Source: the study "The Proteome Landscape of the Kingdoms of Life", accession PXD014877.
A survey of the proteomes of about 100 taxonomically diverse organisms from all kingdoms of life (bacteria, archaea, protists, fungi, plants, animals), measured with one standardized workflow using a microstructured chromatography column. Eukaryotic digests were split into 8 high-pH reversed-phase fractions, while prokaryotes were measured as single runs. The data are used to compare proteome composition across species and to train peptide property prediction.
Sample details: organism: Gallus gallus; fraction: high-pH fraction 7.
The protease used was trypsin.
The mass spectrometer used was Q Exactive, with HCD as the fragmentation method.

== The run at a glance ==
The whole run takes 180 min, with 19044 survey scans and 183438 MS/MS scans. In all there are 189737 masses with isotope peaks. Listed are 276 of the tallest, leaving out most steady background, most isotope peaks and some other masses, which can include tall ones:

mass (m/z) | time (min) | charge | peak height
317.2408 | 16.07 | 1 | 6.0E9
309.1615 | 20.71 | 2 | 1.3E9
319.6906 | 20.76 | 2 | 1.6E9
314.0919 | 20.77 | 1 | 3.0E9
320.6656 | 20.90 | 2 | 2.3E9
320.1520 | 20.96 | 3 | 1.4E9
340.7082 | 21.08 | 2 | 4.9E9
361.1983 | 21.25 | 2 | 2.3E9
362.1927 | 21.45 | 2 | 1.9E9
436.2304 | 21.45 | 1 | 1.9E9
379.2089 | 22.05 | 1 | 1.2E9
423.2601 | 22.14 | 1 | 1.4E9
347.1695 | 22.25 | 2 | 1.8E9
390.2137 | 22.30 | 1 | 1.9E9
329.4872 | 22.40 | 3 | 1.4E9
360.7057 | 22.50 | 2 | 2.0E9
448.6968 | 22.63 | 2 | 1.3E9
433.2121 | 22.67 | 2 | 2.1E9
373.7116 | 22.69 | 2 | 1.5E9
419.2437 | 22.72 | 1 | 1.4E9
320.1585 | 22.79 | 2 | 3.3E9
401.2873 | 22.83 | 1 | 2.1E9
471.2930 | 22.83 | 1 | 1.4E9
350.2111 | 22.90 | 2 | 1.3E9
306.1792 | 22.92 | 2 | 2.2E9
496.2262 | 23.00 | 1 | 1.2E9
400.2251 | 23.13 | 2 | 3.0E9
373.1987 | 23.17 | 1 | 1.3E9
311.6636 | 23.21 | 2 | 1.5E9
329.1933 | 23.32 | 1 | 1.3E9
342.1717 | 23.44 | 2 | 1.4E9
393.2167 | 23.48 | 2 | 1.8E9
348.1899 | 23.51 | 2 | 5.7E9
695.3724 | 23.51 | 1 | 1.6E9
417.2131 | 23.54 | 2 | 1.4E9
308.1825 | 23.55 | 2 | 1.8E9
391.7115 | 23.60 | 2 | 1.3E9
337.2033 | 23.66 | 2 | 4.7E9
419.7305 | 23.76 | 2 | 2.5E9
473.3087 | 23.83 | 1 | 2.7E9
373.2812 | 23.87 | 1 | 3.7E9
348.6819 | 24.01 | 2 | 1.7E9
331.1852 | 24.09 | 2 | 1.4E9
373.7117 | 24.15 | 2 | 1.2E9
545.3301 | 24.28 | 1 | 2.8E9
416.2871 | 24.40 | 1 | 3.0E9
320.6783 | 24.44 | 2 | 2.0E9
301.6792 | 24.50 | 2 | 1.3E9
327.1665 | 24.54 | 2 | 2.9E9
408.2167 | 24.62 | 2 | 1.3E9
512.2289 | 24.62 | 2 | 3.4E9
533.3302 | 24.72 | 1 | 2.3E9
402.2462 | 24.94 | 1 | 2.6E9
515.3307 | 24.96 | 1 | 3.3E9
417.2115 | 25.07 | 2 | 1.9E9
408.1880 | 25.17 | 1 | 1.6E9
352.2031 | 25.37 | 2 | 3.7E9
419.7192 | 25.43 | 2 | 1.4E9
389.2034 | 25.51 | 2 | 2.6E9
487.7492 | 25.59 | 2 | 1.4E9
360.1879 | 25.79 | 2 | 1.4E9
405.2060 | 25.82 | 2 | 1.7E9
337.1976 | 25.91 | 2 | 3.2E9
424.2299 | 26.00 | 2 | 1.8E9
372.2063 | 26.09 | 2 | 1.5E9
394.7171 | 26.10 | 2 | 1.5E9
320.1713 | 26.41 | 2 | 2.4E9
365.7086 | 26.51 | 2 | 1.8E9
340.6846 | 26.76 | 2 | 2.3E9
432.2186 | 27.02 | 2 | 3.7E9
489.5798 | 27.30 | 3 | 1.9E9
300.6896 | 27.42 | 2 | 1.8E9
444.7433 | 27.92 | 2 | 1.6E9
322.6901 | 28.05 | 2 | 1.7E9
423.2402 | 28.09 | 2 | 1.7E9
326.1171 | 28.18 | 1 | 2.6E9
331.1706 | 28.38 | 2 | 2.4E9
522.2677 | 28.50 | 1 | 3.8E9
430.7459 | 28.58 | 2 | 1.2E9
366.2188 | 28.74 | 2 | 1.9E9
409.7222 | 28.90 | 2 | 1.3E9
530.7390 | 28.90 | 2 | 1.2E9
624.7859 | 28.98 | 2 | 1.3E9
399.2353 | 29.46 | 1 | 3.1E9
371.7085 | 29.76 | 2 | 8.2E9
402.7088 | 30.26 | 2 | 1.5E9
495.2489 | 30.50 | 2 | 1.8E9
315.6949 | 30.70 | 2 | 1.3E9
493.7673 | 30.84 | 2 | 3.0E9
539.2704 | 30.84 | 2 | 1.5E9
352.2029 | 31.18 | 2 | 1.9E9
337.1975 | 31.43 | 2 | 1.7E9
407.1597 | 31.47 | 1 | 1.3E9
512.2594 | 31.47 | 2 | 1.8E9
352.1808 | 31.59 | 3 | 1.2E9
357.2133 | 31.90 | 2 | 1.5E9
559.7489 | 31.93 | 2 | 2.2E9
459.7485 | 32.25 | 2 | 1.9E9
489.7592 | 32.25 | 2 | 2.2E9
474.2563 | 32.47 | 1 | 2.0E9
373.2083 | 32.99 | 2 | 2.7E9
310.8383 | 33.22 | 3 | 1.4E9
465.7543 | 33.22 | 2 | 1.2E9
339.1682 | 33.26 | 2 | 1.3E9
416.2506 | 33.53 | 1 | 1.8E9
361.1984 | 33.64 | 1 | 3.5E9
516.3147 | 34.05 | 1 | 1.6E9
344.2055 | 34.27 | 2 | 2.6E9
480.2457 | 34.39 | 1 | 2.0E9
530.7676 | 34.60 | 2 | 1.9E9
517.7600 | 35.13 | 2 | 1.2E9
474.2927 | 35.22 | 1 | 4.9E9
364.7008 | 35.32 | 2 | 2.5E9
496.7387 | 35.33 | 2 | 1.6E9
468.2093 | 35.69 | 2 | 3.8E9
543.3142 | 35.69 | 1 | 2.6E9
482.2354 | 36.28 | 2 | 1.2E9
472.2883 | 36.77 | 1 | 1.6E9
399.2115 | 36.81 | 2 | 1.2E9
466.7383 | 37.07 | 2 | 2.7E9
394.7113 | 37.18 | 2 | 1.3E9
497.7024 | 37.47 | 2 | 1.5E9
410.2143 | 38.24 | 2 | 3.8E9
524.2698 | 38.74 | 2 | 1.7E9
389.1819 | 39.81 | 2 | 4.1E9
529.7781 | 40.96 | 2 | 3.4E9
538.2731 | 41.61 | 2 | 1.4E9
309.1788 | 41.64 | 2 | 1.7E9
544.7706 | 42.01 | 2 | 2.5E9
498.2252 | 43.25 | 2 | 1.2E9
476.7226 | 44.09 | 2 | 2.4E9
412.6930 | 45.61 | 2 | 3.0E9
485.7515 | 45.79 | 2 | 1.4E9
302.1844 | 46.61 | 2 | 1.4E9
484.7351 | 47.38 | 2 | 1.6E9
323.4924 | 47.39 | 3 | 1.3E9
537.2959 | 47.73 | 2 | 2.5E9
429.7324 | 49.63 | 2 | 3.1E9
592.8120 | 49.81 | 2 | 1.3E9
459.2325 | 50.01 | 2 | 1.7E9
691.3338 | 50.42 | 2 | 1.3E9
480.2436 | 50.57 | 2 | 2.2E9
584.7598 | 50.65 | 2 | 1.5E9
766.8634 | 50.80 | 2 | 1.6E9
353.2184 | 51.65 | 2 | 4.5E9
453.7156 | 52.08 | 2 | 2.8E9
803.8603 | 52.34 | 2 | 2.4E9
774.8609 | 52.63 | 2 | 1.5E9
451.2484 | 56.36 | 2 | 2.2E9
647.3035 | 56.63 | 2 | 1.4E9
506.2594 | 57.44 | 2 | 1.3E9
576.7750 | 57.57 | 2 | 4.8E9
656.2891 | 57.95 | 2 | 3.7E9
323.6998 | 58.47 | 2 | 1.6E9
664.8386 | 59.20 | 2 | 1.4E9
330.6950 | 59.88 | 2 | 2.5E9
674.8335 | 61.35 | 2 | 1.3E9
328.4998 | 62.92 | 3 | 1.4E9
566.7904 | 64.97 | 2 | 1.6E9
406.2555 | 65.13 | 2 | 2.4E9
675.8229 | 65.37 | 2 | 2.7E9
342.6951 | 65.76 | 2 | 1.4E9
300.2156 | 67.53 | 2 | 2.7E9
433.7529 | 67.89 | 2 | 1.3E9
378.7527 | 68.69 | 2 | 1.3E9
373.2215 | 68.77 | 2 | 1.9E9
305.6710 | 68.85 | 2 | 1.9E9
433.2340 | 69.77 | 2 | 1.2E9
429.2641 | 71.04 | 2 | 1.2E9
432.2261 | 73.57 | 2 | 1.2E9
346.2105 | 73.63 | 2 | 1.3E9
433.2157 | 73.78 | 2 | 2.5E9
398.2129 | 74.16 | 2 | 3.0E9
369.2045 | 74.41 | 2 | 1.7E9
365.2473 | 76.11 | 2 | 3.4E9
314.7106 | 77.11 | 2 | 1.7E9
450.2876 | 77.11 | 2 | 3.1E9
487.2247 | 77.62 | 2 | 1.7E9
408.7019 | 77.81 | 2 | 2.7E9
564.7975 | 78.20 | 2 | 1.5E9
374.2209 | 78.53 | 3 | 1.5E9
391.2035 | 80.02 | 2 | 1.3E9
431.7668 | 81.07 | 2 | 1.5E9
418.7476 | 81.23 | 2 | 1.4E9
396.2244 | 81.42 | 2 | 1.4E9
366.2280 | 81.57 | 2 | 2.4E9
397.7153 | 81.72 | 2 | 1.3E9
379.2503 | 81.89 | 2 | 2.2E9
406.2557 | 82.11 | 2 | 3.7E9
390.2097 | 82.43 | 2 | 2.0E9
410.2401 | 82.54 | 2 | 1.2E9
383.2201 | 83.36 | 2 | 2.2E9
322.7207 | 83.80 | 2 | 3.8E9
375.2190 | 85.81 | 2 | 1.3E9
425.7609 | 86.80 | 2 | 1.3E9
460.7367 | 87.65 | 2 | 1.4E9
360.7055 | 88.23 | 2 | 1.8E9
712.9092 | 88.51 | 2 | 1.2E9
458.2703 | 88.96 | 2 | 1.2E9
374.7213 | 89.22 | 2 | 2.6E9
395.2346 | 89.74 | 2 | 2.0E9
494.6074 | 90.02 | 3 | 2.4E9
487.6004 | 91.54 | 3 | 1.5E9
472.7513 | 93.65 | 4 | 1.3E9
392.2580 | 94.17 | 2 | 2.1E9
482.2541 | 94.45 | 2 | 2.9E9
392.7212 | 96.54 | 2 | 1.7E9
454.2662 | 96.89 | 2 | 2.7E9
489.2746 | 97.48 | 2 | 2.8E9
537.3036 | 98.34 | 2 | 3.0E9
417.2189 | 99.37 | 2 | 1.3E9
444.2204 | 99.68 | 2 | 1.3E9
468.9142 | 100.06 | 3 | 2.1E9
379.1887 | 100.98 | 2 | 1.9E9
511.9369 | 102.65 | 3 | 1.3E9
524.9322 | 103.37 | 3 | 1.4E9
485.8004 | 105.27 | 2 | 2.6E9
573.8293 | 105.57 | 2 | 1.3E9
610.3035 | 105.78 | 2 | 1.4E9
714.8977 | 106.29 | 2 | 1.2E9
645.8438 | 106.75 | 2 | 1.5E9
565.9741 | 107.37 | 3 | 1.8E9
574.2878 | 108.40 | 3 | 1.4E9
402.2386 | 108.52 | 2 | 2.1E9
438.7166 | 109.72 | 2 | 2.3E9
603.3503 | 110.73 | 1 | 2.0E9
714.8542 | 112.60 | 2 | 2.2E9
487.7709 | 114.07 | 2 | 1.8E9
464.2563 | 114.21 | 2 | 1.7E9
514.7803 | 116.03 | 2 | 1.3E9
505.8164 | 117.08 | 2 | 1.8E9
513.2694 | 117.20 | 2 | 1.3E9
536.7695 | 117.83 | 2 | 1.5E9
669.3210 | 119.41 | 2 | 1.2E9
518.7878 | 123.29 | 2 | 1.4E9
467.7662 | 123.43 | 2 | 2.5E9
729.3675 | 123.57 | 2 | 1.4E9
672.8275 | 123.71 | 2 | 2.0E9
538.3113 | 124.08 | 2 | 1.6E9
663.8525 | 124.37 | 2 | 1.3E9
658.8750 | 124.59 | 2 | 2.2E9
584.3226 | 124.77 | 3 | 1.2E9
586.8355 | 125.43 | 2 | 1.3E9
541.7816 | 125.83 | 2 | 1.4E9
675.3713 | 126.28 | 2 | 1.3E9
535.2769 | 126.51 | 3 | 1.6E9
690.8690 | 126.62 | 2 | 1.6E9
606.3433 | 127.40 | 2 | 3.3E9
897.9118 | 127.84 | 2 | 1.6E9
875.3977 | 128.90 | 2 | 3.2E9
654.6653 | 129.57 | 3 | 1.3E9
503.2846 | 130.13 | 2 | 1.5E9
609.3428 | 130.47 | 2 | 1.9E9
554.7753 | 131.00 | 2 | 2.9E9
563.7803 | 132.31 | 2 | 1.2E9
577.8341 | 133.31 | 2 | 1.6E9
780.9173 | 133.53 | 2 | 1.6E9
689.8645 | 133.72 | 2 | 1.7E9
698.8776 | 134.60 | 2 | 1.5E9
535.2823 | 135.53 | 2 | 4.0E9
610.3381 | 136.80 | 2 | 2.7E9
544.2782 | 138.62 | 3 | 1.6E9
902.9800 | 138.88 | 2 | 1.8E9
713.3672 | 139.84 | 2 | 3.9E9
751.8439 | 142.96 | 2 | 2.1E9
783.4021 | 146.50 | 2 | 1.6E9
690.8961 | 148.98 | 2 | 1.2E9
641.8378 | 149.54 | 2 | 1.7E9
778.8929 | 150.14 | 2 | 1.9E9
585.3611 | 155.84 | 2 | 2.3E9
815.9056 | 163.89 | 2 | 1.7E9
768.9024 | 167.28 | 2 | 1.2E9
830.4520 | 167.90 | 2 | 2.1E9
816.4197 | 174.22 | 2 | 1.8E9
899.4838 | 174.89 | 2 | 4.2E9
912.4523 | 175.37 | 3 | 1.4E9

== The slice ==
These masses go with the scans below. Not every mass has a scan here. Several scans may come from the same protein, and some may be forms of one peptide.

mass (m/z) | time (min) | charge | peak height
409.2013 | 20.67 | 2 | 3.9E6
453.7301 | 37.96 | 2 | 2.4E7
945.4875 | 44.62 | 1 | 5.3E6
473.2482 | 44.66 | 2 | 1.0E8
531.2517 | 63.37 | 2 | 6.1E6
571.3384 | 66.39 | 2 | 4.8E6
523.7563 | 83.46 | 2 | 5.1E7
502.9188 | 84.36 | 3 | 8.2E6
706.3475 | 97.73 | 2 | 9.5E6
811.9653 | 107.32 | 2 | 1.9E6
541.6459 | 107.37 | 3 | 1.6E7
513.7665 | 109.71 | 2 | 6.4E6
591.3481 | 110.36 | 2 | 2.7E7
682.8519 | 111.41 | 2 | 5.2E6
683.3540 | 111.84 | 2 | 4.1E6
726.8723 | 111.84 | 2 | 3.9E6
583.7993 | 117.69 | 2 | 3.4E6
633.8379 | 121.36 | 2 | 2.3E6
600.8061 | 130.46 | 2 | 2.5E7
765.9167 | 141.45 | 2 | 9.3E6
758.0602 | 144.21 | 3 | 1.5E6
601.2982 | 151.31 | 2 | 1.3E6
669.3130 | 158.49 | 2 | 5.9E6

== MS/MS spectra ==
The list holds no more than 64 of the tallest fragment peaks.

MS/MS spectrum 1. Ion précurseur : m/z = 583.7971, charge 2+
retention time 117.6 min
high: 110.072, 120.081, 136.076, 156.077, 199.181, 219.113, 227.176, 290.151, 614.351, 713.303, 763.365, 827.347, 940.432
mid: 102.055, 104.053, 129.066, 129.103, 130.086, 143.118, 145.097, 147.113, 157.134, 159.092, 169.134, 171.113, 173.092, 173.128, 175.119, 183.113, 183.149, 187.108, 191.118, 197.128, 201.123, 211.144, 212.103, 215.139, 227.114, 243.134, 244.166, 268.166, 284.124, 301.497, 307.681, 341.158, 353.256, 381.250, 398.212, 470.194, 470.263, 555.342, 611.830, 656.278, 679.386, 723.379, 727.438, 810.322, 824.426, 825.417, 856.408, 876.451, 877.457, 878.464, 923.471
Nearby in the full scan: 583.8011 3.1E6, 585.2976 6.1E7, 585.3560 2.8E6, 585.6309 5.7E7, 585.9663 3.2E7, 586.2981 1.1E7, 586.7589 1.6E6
Annotation:
156.077	y1
227.114	y2
341.158	y3
470.194	y4
656.278	y5
713.303	y6
827.347	y7
940.432	y8
227.176	b2
810.322	y7-NH3
679.386	b6-H2O
923.471	b8-NH3
199.181	a2
102.055	E immonium
110.072	H immonium
159.092	W immonium
Candidates, best first:
#1 LLLNGWENAH, 90%
Source protein: Leucine carboxyl methyltransferase 1 (LCMT1, A0A8V0Z6U8)

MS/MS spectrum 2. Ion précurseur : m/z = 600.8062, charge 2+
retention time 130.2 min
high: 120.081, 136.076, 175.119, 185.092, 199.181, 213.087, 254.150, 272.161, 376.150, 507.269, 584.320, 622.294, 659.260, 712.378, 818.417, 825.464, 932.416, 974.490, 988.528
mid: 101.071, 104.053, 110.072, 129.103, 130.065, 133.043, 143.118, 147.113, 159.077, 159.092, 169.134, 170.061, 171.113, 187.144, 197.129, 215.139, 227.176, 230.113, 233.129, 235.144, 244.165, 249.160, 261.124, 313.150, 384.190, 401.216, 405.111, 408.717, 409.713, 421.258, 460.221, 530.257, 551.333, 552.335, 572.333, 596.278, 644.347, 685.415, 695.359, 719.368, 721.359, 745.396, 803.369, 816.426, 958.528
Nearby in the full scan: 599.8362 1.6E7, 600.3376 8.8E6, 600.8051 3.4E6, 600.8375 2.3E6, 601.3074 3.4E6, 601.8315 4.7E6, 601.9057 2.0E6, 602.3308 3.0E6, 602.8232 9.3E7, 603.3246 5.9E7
Annotation:
175.119	y1
421.258	y3
584.320	y4
712.378	y5
825.464	y6
988.528	y7
213.087	b2
376.150	b3
695.359	y5-NH3
185.092	a2
101.071	Q immonium
120.081	F immonium
136.076	Y immonium
Candidates, best first:
#1 DPYIQYFVR, 99%
Source protein: Leucine carboxyl methyltransferase 1 (LCMT1, A0A8V0Z6U8)

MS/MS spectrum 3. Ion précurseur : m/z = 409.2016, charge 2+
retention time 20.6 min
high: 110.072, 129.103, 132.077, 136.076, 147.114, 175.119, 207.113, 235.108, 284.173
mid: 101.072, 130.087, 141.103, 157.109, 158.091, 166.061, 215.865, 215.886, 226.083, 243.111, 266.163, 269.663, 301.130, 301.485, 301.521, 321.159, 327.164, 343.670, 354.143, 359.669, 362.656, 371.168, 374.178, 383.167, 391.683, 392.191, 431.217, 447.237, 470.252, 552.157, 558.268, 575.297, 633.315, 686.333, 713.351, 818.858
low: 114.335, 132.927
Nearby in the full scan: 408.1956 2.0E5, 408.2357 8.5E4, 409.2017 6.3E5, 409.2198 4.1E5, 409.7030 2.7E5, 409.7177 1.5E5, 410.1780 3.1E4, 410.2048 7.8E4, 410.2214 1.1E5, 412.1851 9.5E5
Annotation: nothing assigned
Candidates, best first: unidentified

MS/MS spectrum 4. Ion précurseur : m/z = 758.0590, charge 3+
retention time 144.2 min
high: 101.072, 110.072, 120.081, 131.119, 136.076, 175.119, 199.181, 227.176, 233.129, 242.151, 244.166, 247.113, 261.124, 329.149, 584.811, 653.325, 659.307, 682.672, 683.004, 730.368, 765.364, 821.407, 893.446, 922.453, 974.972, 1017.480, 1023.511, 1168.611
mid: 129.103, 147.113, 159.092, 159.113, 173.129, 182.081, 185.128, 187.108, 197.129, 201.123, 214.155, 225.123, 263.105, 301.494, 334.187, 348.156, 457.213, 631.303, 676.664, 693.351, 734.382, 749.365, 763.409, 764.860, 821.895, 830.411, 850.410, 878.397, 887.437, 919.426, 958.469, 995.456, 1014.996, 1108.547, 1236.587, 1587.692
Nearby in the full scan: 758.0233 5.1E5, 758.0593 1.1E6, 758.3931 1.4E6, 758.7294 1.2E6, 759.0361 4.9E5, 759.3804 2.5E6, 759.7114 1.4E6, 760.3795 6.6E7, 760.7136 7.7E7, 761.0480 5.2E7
Annotation:
175.119	y1
693.351	y5
830.411	y6
958.469	y7
1168.611	y9
584.811	y9²⁺
893.446	y15²⁺
974.972	y16²⁺
1023.511	y17²⁺
682.672	y17³⁺
227.176	b2
1014.996	y17-NH3²⁺
199.181	a2
348.156	internal PYS
101.072	Q immonium
110.072	H immonium
120.081	F immonium
136.076	Y immonium
683.004	y17³⁺ isotope
Candidates, best first:
#1 ILPYSSTDQVPIQHELFER, 90%
Source protein: DNA polymerase delta interacting protein 2 (POLDIP2, A0A8V1AM26)

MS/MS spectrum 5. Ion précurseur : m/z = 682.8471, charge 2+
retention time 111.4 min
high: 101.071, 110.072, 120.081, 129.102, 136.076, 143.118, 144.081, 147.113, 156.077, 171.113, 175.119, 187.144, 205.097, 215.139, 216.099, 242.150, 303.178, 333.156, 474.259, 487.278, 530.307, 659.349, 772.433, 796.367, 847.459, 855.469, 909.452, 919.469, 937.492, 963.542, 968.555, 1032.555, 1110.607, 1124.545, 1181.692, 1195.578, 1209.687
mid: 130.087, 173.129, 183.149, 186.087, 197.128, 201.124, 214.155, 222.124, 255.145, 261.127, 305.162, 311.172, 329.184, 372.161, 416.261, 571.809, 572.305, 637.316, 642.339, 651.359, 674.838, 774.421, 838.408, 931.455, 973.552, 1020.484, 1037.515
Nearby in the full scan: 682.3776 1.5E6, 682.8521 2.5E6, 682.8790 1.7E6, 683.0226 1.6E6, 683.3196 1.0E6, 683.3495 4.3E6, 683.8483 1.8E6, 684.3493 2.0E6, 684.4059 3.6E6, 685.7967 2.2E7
Annotation:
175.119	y1
303.178	y2
416.261	y3
530.307	y4
659.349	y5
772.433	y6
919.469	y7
1032.555	y8
205.097	b2
333.156	b3
855.469	y7-CH4SO
968.555	y8-CH4SO
571.809	y9-H2O²⁺
305.162	a3
101.071	Q immonium
120.081	F immonium
Candidates, best first:
#1 FGQIM(ox)IENLQR, 90%
Source protein: Leucine carboxyl methyltransferase 1 (LCMT1, A0A8V0Z6U8)

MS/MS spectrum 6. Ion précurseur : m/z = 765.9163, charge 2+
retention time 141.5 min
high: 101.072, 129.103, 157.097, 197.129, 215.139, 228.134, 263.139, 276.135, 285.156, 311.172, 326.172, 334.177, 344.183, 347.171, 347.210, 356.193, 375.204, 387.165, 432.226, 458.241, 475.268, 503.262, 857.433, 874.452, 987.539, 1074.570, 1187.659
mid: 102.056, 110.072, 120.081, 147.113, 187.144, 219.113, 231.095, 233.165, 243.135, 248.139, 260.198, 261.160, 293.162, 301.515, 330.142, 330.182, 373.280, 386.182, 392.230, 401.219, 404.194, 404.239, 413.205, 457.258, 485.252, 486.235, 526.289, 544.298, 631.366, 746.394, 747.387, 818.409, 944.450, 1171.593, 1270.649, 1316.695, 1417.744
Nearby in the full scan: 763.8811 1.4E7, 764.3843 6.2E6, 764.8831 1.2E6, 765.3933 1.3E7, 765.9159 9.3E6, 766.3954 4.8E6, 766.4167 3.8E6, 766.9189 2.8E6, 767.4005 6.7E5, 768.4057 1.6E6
Annotation:
147.113	y1
260.198	y2
373.280	y3
631.366	y5
746.394	y6
874.452	y7
987.539	y8
1074.570	y9
1187.659	y10
1316.695	y11
1417.744	y12
215.139	b2
344.183	b3
544.298	b5
129.103	y1-H2O
857.433	y7-NH3
197.129	b2-H2O
326.172	b3-H2O
526.289	b5-H2O
187.144	a2
101.072	Q immonium
102.056	E immonium
Candidates, best first:
#1 LTELSLQDEELLK, 99%
Source protein: Mitochondrial import inner membrane translocase subunit (TIMM10, E1BXY8)

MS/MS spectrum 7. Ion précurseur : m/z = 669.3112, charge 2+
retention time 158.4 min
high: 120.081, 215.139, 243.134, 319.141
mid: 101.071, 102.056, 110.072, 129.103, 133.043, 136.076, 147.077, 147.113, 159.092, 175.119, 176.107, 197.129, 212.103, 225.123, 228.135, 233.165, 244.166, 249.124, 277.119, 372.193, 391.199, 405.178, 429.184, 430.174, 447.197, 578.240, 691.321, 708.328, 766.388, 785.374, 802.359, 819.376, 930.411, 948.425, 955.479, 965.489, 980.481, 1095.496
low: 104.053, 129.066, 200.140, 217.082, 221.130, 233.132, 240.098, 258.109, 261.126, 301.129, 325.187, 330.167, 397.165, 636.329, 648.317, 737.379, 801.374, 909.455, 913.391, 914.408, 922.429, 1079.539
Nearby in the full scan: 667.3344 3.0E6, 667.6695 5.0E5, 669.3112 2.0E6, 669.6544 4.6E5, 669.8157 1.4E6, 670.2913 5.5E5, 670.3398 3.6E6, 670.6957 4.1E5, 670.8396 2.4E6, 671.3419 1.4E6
Annotation:
319.141	y2
447.197	y3
578.240	y4
691.321	y5
819.376	y6
948.425	y7
1095.496	y8
243.134	b2
301.129	y2-H2O
430.174	y3-NH3
802.359	y6-NH3
930.411	y7-H2O
225.123	b2-H2O
372.193	b3-H2O
102.056	a1
215.139	a2
240.098	internal EQ-H2O
249.124	internal FE-CO
258.109	internal EQ
277.119	internal FE
397.165	internal MQH
405.178	internal FEQ
101.071	Q immonium
104.053	M immonium
110.072	H immonium
120.081	F immonium
136.076	Y immonium
Candidates, best first:
#1 ELFEQLMQHY, 99%
Source protein: Leucine carboxyl methyltransferase 1 (LCMT1, A0A8V0Z6U8)

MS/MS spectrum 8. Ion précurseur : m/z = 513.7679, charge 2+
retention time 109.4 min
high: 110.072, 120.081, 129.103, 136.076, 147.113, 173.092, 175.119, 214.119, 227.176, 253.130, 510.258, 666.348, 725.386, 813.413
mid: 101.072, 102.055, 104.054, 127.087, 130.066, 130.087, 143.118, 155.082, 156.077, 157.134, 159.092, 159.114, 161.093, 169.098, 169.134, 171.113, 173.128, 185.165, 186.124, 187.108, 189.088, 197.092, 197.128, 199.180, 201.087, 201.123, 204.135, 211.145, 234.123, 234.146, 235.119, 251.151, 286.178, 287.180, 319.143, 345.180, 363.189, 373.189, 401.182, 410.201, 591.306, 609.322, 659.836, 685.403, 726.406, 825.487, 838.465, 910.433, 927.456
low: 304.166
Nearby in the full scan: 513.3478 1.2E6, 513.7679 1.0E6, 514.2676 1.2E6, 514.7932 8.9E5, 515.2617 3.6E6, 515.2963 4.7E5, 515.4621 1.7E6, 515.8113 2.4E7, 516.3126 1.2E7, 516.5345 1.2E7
Annotation:
147.113	y1
234.146	y2
363.189	y3
510.258	y4
609.322	y5
666.348	y6
813.413	y7
927.456	y8
214.119	b2
129.103	y1-H2O
130.087	y1-NH3
345.180	y3-H2O
910.433	y8-NH3
197.092	b2-NH3
401.182	b4-NH3
186.124	a2
304.166	internal FGV
319.143	internal NFG
102.055	E immonium
120.081	F immonium
Candidates, best first:
#1 VNFGVFESK, 99%
Source protein: Nibrin (NBN, Q9DE07)

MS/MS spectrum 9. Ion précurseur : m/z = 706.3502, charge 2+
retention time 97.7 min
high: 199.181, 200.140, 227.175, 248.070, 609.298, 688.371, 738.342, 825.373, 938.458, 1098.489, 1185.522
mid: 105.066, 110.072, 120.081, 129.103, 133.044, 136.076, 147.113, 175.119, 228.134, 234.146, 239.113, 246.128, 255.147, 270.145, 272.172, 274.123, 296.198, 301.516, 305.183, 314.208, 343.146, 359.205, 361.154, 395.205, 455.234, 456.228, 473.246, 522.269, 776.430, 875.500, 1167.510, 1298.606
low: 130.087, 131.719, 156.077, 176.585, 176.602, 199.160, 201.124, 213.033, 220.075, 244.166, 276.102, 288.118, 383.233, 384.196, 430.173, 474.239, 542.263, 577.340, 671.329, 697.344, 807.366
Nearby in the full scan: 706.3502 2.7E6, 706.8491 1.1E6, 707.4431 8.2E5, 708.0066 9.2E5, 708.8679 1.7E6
Annotation:
175.119	y1
272.172	y2
359.205	y3
522.269	y4
609.298	y5
738.342	y6
825.373	y7
938.458	y8
1098.489	y9
1185.522	y10
1298.606	y11
227.175	b2
314.208	b3
474.239	b4
255.147	y2-NH3
807.366	y7-H2O
1167.510	y10-H2O
296.198	b3-H2O
456.228	b4-H2O
199.181	a2
697.344	parent-H2O²⁺
201.124	internal LS
220.075	internal SC(cam)-CO
246.128	internal C(cam)L-CO
248.070	internal SC(cam)
274.123	internal C(cam)L
343.146	internal LSC(cam)-H2O
361.154	internal LSC(cam)
133.044	C(cam) immonium
136.076	Y immonium
Candidates, best first:
#1 LLSC(cam)LSESYSPR, 99%
Source protein: UDP-N-acetylglucosamine transferase subunit ALG14 (ALG14, A0A8V0ZFC8)

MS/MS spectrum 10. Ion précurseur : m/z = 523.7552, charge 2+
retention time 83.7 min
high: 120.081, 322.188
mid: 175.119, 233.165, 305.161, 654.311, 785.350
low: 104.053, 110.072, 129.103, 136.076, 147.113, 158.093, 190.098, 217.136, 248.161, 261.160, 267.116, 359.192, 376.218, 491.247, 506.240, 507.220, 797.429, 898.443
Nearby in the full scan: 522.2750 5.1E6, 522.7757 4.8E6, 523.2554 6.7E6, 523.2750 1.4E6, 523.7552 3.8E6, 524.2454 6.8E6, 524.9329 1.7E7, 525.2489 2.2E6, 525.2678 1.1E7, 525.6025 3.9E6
Annotation:
147.113	y1
248.161	y2
376.218	y3
491.247	y4
654.311	y5
785.350	y6
898.443	y7
261.160	b2
129.103	y1-H2O
359.192	y3-NH3
233.165	a2
104.053	M immonium
120.081	F immonium
136.076	Y immonium
Candidates, best first:
#1 FLMYDQTK via the M+1 peak, 99%
Source protein: DNA polymerase delta interacting protein 2 (POLDIP2, A0A8V1AM26)

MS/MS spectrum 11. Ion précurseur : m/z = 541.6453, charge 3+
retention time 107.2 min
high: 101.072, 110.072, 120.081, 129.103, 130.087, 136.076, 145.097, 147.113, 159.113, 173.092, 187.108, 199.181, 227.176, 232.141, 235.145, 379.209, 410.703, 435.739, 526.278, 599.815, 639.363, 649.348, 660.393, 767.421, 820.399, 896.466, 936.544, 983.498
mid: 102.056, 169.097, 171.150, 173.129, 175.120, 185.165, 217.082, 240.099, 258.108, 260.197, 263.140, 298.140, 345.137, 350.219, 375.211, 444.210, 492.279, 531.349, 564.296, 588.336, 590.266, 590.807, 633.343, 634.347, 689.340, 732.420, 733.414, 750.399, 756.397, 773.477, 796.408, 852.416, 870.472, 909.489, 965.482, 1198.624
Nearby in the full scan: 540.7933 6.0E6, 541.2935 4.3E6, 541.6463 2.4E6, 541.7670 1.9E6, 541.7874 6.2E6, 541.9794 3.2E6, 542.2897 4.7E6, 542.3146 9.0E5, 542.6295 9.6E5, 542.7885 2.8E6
Annotation:
175.120	y1
564.296	y11²⁺
1198.624	y12
599.815	y12²⁺
649.348	y13²⁺
227.176	b2
909.489	y8-NH3
590.807	y12-H2O²⁺
199.181	a2
102.056	E immonium
110.072	H immonium
Candidates, best first:
#1 LLVVAGSGGHTTEILR, 85%
#2 ILVVAGSGGHTTEILR, 5%
I/L variants: identical fragment masses.
Source protein: UDP-N-acetylglucosamine transferase subunit ALG14 (ALG14, A0A8V0ZFC8)
Probably co-isolated: VSEQIFFGR (2+), giving b2 187.108, y2 232.141, y3 379.209, b4 444.210, y4 526.278, y5 639.363, y6 767.421, y7 896.466, y8 983.498

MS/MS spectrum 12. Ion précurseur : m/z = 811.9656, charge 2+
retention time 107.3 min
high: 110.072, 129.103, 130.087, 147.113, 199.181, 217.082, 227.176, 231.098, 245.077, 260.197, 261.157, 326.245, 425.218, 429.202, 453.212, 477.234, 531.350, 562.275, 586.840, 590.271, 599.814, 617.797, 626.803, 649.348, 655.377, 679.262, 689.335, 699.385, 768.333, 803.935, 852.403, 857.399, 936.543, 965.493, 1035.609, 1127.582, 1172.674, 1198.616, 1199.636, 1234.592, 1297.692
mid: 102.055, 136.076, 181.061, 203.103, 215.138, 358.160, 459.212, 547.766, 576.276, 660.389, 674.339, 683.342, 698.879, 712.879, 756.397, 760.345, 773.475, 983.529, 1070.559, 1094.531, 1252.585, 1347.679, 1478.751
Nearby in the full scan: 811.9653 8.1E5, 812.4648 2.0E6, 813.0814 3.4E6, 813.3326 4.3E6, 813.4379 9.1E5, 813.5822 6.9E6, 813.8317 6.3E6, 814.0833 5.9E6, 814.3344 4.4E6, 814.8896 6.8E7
Same neutral mass as scan 11, in a different charge state and at about the same time. The peaks in common include scan 11's b2, y12, y12²⁺ and y13²⁺.
Annotation:
983.529	y9
1070.559	y10
1127.582	y11
1198.616	y12
599.814	y12²⁺
1297.692	y13
649.348	y13²⁺
698.879	y14²⁺
227.176	b2
326.245	b3
199.181	a2
102.055	E immonium
110.072	H immonium
699.385	y14²⁺ isotope
Candidates, best first:
#1 LLVVAGSGGHTTEILR, 85%
#2 ILVVAGSGGHTTEILR, 5%
I/L variants: identical fragment masses.
Source protein: UDP-N-acetylglucosamine transferase subunit ALG14 (ALG14, A0A8V0ZFC8)

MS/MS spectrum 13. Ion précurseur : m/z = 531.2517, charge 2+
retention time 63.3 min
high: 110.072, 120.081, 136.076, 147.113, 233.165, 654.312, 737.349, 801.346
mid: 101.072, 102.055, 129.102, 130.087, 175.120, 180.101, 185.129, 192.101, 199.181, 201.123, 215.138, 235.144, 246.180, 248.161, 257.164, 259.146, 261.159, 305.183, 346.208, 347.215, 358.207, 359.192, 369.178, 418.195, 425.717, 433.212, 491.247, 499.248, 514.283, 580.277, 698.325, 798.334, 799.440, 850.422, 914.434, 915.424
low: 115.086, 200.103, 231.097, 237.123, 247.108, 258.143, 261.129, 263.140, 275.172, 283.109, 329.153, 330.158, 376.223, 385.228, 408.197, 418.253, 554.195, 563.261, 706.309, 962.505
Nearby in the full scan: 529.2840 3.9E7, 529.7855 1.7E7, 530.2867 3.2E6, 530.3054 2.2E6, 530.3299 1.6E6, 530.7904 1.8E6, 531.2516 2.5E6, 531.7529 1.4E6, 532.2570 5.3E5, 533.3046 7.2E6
Annotation:
147.113	y1
248.161	y2
376.223	y3
491.247	y4
654.312	y5
801.346	y6
914.434	y7
261.159	b2
408.197	b3
129.102	y1-H2O
130.087	y1-NH3
358.207	y3-H2O
359.192	y3-NH3
237.123	y4-H2O²⁺
737.349	y6-CH4SO
233.165	a2
261.129	internal LM(ox)
554.195	internal M(ox)YDQ
101.072	Q immonium
120.081	F immonium
136.076	Y immonium
Candidates, best first:
#1 FLM(ox)YDQTK, 99%
Source protein: DNA polymerase delta interacting protein 2 (POLDIP2, A0A8V1AM26)

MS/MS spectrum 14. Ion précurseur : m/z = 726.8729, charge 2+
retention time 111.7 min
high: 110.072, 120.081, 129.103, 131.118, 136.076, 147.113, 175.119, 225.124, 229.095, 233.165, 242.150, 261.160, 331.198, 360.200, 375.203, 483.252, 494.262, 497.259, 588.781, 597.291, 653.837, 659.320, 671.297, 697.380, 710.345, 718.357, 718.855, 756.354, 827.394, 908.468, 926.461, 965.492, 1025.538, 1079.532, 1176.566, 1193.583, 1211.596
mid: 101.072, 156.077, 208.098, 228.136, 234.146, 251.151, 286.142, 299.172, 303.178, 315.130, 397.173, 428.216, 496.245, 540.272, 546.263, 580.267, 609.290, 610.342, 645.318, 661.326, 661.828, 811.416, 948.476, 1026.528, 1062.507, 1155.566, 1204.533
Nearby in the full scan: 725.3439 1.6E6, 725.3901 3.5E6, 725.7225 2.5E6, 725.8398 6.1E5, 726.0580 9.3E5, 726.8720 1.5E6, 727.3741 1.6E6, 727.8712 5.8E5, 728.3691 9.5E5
Annotation:
147.113	y1
234.146	y2
331.198	y3
494.262	y4
609.290	y5
756.354	y6
827.394	y7
926.461	y8
1025.538	y9
1211.596	y11
242.150	b2
299.172	b3
428.216	b4
129.103	y1-H2O
1193.583	y11-H2O
597.291	y11-H2O²⁺
661.326	y12-H2O²⁺
225.124	b2-NH3
718.357	parent-NH3²⁺
286.142	internal GEV
315.130	internal QGE
101.072	Q immonium
120.081	F immonium
136.076	Y immonium
661.828	y12-H2O²⁺ isotope
718.855	parent-NH3²⁺ isotope
Candidates, best first:
#1 LQGEVVAFDYPSK, 99%
Source protein: Protein LSM12 (LSM12, Q5ZML5) (or a close relative)

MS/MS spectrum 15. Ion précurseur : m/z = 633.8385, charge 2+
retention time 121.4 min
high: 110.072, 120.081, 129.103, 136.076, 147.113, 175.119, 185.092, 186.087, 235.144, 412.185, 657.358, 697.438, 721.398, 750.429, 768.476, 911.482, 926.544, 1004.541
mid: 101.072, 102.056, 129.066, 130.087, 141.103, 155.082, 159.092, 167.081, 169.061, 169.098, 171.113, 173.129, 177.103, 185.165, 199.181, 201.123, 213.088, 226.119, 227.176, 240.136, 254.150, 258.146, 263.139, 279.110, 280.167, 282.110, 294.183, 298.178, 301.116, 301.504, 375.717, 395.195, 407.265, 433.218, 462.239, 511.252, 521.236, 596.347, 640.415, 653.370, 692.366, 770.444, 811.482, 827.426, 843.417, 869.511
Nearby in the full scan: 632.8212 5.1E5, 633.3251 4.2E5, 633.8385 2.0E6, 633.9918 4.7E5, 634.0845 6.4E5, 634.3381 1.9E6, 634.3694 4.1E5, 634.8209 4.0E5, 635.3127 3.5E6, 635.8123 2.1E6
Annotation:
147.113	y1
657.358	y6
770.444	y7
1004.541	y9
263.139	b2
129.103	y1-H2O
130.087	y1-NH3
235.144	a2
412.185	internal PQAD
511.252	internal YSFL
101.072	Q immonium
120.081	F immonium
136.076	Y immonium
Candidates, best first:
#1 VYSFLPQADVK, 90%
Source protein: Leucine carboxyl methyltransferase 1 (LCMT1, A0A8V0Z6U8)

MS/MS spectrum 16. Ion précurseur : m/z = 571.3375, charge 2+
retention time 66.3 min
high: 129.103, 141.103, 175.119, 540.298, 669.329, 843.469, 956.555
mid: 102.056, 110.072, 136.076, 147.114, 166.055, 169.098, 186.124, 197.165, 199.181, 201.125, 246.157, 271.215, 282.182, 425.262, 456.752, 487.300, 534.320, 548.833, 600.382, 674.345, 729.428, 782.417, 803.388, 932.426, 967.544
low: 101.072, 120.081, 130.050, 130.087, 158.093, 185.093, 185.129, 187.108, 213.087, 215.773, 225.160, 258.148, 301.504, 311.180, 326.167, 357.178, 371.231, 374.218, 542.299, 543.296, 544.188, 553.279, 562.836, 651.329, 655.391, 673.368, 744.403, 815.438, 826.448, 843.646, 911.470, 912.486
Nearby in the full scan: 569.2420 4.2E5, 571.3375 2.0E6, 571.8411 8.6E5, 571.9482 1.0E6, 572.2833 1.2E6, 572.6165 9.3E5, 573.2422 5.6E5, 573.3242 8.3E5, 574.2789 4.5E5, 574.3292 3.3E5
Annotation:
175.119	y1
246.157	y2
374.218	y3
487.300	y4
600.382	y5
729.428	y6
843.469	y7
956.555	y8
542.299	b4
158.093	y1-NH3
826.448	y7-NH3
282.182	b2-NH3
271.215	a2
357.178	internal LNE
101.072	Q immonium
102.056	E immonium
Candidates, best first:
#1 K(cam)LNEILQAR, 80%
#2 (cam)-KLNEILQAR, 10%
The peaks do not settle the modification site.
Source protein: Eukaryotic translation initiation factor 3 subunit C-like protein (EIF3CL, B5ME19, Homo sapiens) (or a close relative)

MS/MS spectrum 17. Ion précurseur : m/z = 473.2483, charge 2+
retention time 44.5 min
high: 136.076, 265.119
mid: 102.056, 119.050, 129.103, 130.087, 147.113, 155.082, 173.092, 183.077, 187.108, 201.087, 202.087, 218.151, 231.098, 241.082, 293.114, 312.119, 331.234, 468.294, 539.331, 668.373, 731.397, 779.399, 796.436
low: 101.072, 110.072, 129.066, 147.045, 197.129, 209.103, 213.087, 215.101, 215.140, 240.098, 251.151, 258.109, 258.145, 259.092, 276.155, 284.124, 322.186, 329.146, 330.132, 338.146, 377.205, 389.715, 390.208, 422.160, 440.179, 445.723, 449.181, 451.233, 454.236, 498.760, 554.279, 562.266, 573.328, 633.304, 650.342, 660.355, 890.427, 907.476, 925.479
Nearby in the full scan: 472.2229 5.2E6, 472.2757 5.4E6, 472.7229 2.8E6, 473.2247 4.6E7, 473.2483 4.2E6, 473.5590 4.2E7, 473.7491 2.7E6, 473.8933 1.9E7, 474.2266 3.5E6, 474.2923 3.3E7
Annotation:
147.113	y1
276.155	y2
377.205	y3
573.328	y5
660.355	y6
731.397	y7
215.101	b2
129.103	y1-H2O
130.087	y1-NH3
187.108	a2
258.145	a3
102.056	E immonium
Candidates, best first:
#1 DVASPVTEK, 90%
Source protein: DNA polymerase delta interacting protein 2 (POLDIP2, A0A8V1AM26)

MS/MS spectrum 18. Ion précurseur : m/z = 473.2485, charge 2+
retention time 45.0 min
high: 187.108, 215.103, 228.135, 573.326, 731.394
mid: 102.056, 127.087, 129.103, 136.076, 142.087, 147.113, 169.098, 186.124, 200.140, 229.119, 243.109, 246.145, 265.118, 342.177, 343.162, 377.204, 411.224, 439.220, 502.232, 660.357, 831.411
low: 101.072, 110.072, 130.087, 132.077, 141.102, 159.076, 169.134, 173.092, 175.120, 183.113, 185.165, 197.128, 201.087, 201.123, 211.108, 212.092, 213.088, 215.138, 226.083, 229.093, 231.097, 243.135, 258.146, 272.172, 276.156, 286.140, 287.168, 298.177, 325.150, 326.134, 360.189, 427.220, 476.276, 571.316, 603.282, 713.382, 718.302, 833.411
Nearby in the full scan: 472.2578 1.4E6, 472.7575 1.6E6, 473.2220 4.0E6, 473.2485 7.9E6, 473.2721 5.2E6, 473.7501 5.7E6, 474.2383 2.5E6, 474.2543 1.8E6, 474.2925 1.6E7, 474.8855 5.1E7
Same precursor as scan 17. The peaks in common include scan 17's b2, y1, y2, y3, y5, y6 and y7.
Annotation:
147.113	y1
276.156	y2
377.204	y3
476.276	y4
573.326	y5
287.168	y5²⁺
660.357	y6
731.394	y7
215.103	b2
286.140	b3
129.103	y1-H2O
130.087	y1-NH3
713.382	y7-H2O
187.108	a2
258.146	a3
159.076	internal AS
169.134	internal PV-CO
183.113	internal VT-H2O
197.128	internal PV
201.123	internal VT
213.088	internal TE-H2O
231.097	internal TE
298.177	internal PVT
427.220	internal PVTE
102.056	E immonium
Candidates, best first:
#1 DVASPVTEK, 99%
Source protein: DNA polymerase delta interacting protein 2 (POLDIP2, A0A8V1AM26)

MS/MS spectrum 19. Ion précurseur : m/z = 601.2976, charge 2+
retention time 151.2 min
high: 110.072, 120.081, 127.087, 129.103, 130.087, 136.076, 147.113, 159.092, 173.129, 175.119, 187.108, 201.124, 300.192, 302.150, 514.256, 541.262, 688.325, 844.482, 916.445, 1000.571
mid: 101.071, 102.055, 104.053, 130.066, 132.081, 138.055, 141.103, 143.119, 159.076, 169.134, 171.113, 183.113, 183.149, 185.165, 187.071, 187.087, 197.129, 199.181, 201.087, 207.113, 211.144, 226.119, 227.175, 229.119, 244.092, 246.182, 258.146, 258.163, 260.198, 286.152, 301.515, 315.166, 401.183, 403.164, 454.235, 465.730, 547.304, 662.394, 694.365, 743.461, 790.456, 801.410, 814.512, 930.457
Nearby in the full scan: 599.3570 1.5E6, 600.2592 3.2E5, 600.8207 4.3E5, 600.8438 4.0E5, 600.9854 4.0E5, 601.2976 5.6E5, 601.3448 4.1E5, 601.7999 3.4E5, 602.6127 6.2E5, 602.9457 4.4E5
Annotation:
147.113	y1
315.166	y3
541.262	y5
688.325	y6
801.410	y7
916.445	y8
286.152	b2
401.183	b3
514.256	b4
129.103	y1-H2O
130.087	y1-NH3
226.119	y2-H2O
258.163	a2
102.055	E immonium
120.081	F immonium
159.092	W immonium
Candidates, best first:
#1 VWDLFPEAD(-h2o)K, 90%
Source protein: Eukaryotic translation initiation factor 3 subunit C-like protein (EIF3CL, B5ME19, Homo sapiens) (or a close relative)

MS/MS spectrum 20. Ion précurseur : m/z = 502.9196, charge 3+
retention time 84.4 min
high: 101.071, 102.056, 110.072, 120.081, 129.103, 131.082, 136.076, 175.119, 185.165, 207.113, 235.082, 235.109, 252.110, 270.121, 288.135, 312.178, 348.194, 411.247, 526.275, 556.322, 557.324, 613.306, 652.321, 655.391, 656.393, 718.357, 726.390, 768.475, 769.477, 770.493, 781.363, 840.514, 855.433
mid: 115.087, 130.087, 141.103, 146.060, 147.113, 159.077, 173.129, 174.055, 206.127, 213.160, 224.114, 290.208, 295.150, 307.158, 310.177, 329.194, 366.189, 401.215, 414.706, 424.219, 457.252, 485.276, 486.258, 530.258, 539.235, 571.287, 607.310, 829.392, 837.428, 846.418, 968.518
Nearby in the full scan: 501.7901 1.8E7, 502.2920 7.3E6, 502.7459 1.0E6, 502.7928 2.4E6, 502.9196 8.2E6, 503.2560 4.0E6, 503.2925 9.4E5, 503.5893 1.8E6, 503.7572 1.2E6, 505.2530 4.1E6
Annotation:
175.119	y1
312.178	y2
411.247	y3
206.127	y3²⁺
526.275	y4
613.306	y5
307.158	y5²⁺
726.390	y6
855.433	y7
968.518	y8
252.110	b2
539.235	b4
270.121	b4²⁺
652.321	b5
781.363	b6
295.150	y2-NH3
837.428	y7-H2O
571.287	y9-NH3²⁺
235.082	b2-NH3
224.114	a2
530.258	internal PW(kyn)LE
102.056	E immonium
110.072	H immonium
Candidates, best first:
#1 NHPW(kyn)LELSDVHR, 90%
Source protein: DNA polymerase delta interacting protein 2 (POLDIP2, A0A8V1AM26)

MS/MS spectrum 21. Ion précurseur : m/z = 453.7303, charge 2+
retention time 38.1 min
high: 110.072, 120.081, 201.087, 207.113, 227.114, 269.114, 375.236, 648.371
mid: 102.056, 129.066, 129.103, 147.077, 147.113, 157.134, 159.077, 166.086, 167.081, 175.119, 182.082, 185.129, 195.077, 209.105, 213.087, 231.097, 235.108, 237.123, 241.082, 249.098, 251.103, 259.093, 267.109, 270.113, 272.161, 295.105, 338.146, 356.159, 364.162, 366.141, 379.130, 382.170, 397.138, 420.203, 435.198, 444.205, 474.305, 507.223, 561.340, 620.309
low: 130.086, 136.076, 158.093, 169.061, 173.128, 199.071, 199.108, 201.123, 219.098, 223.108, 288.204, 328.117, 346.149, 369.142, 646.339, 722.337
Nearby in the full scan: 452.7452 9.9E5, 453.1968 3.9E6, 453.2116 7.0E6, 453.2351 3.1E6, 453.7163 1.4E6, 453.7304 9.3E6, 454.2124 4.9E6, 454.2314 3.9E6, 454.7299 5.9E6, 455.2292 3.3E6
Annotation:
175.119	y1
288.204	y2
375.236	y3
474.305	y4
561.340	y5
648.371	y6
259.093	b2
158.093	y1-NH3
241.082	b2-H2O
328.117	b3-H2O
102.056	a1
231.097	a2
Candidates, best first:
#1 EESSVSIR, 95%
Source protein: Nibrin (NBN, Q9DE07)

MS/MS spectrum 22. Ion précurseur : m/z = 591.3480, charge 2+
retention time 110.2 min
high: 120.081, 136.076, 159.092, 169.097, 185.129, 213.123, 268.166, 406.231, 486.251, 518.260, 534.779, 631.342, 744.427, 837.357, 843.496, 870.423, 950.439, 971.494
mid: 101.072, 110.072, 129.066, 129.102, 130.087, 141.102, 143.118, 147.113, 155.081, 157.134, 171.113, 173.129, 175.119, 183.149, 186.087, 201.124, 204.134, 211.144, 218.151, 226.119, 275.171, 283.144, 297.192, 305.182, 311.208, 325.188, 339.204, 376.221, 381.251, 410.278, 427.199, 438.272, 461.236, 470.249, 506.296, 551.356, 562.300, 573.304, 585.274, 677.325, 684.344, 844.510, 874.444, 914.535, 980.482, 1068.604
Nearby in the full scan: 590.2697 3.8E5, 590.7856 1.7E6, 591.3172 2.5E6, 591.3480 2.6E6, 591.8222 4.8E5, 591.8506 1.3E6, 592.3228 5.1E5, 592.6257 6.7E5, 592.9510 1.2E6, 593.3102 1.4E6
Annotation:
147.113	y1
218.151	y2
461.236	y5
518.260	y6
631.342	y7
744.427	y8
843.496	y9
914.535	y10
506.296	y11²⁺
1068.604	y12
171.113	b2
268.166	b3
339.204	b4
438.272	b5
551.356	b6
129.102	y1-H2O
130.087	y1-NH3
201.124	y2-NH3
143.118	a2
311.208	a4
410.278	a5
226.119	internal GPA
325.188	internal GPAV
381.251	internal PAVI
Candidates, best first:
#1 LGPAVILGGGEAK, 99%
Source protein: Nibrin (NBN, Q9DE07)

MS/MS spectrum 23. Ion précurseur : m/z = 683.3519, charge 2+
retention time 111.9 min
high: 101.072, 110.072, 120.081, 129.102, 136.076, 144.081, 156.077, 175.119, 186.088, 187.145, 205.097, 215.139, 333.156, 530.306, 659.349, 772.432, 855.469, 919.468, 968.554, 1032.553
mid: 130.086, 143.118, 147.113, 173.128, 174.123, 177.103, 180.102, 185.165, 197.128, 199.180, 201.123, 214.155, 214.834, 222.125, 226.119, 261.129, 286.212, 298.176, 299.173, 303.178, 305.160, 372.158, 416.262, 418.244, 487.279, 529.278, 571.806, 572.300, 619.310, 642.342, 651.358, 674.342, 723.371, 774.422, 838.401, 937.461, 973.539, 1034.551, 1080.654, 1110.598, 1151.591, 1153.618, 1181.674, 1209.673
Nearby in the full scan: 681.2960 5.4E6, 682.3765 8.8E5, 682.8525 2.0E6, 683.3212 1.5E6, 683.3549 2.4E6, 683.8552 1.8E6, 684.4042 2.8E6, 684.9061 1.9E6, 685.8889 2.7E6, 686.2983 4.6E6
Annotation:
175.119	y1
303.178	y2
416.262	y3
530.306	y4
659.349	y5
772.432	y6
919.468	y7
1032.553	y8
205.097	b2
333.156	b3
855.469	y7-CH4SO
968.554	y8-CH4SO
571.806	y9-H2O²⁺
572.300	y9-NH3²⁺
529.278	b5-CH4SO
177.103	a2
305.160	a3
674.342	parent-NH3²⁺
186.088	internal GQ
261.129	internal IM(ox)
299.173	internal GQI
101.072	Q immonium
120.081	F immonium
Candidates, best first:
#1 FGQIM(ox)IENLQR via the M+1 peak, 99%
Source protein: Leucine carboxyl methyltransferase 1 (LCMT1, A0A8V0Z6U8)

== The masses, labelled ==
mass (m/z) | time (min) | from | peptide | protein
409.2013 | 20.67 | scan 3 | unlabelled | -
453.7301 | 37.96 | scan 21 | EESSVSIR | NBN
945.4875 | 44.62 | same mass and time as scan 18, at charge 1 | DVASPVTEK | POLDIP2
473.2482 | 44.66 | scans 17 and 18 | DVASPVTEK | POLDIP2
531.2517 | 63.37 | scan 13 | FLM(ox)YDQTK | POLDIP2
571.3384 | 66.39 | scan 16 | K(cam)LNEILQAR (site uncertain) | EIF3CL (or a close relative)
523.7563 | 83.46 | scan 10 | FLMYDQTK via the M+1 peak | POLDIP2
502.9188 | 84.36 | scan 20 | NHPW(kyn)LELSDVHR | POLDIP2
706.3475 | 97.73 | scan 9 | LLSC(cam)LSESYSPR | ALG14
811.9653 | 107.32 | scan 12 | LLVVAGSGGHTTEILR | ALG14
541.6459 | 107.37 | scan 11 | LLVVAGSGGHTTEILR | ALG14
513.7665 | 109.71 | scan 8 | VNFGVFESK | NBN
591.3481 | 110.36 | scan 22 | LGPAVILGGGEAK | NBN
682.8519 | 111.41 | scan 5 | FGQIM(ox)IENLQR | LCMT1
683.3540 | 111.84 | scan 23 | FGQIM(ox)IENLQR via the M+1 peak | LCMT1
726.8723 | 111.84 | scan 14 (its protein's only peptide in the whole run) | LQGEVVAFDYPSK | LSM12 (or a close relative) (rests on one peptide)
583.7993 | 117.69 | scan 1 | LLLNGWENAH | LCMT1
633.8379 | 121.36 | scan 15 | VYSFLPQADVK | LCMT1
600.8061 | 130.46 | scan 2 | DPYIQYFVR | LCMT1
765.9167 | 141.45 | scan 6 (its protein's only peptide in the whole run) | LTELSLQDEELLK | TIMM10 (rests on one peptide)
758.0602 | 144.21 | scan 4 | ILPYSSTDQVPIQHELFER | POLDIP2
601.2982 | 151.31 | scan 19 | VWDLFPEAD(-h2o)K | EIF3CL (or a close relative)
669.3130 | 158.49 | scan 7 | ELFEQLMQHY | LCMT1

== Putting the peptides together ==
- Scans 1, 2, 5, 7, 15 and 23: 5 peptides of Leucine carboxyl methyltransferase 1 (LCMT1, A0A8V0Z6U8). These scans cover residues 43-51, 232-242, 263-272, 279-289 and 301-310 of its 335 residues.
- Scans 4, 10, 13, 17, 18 and 20: 4 peptides of DNA polymerase delta interacting protein 2 (POLDIP2, A0A8V1AM26). These scans cover residues 111-119, 186-212 and 229-240 of its 438 residues.
- Scans 8, 21 and 22: 3 peptides of Nibrin (NBN, Q9DE07). These scans cover residues 94-102, 235-247 and 626-633 of its 753 residues.
- Scans 9, 11 and 12: 2 peptides of UDP-N-acetylglucosamine transferase subunit ALG14 (ALG14, A0A8V0ZFC8). These scans cover residues 132-159 of its 306 residues.
- Scans 16 and 19: 2 peptides of Eukaryotic translation initiation factor 3 subunit C-like protein (EIF3CL, B5ME19, Homo sapiens). These scans cover residues 333-341 and 766-775 of its 914 residues. Each could also come from a close relative.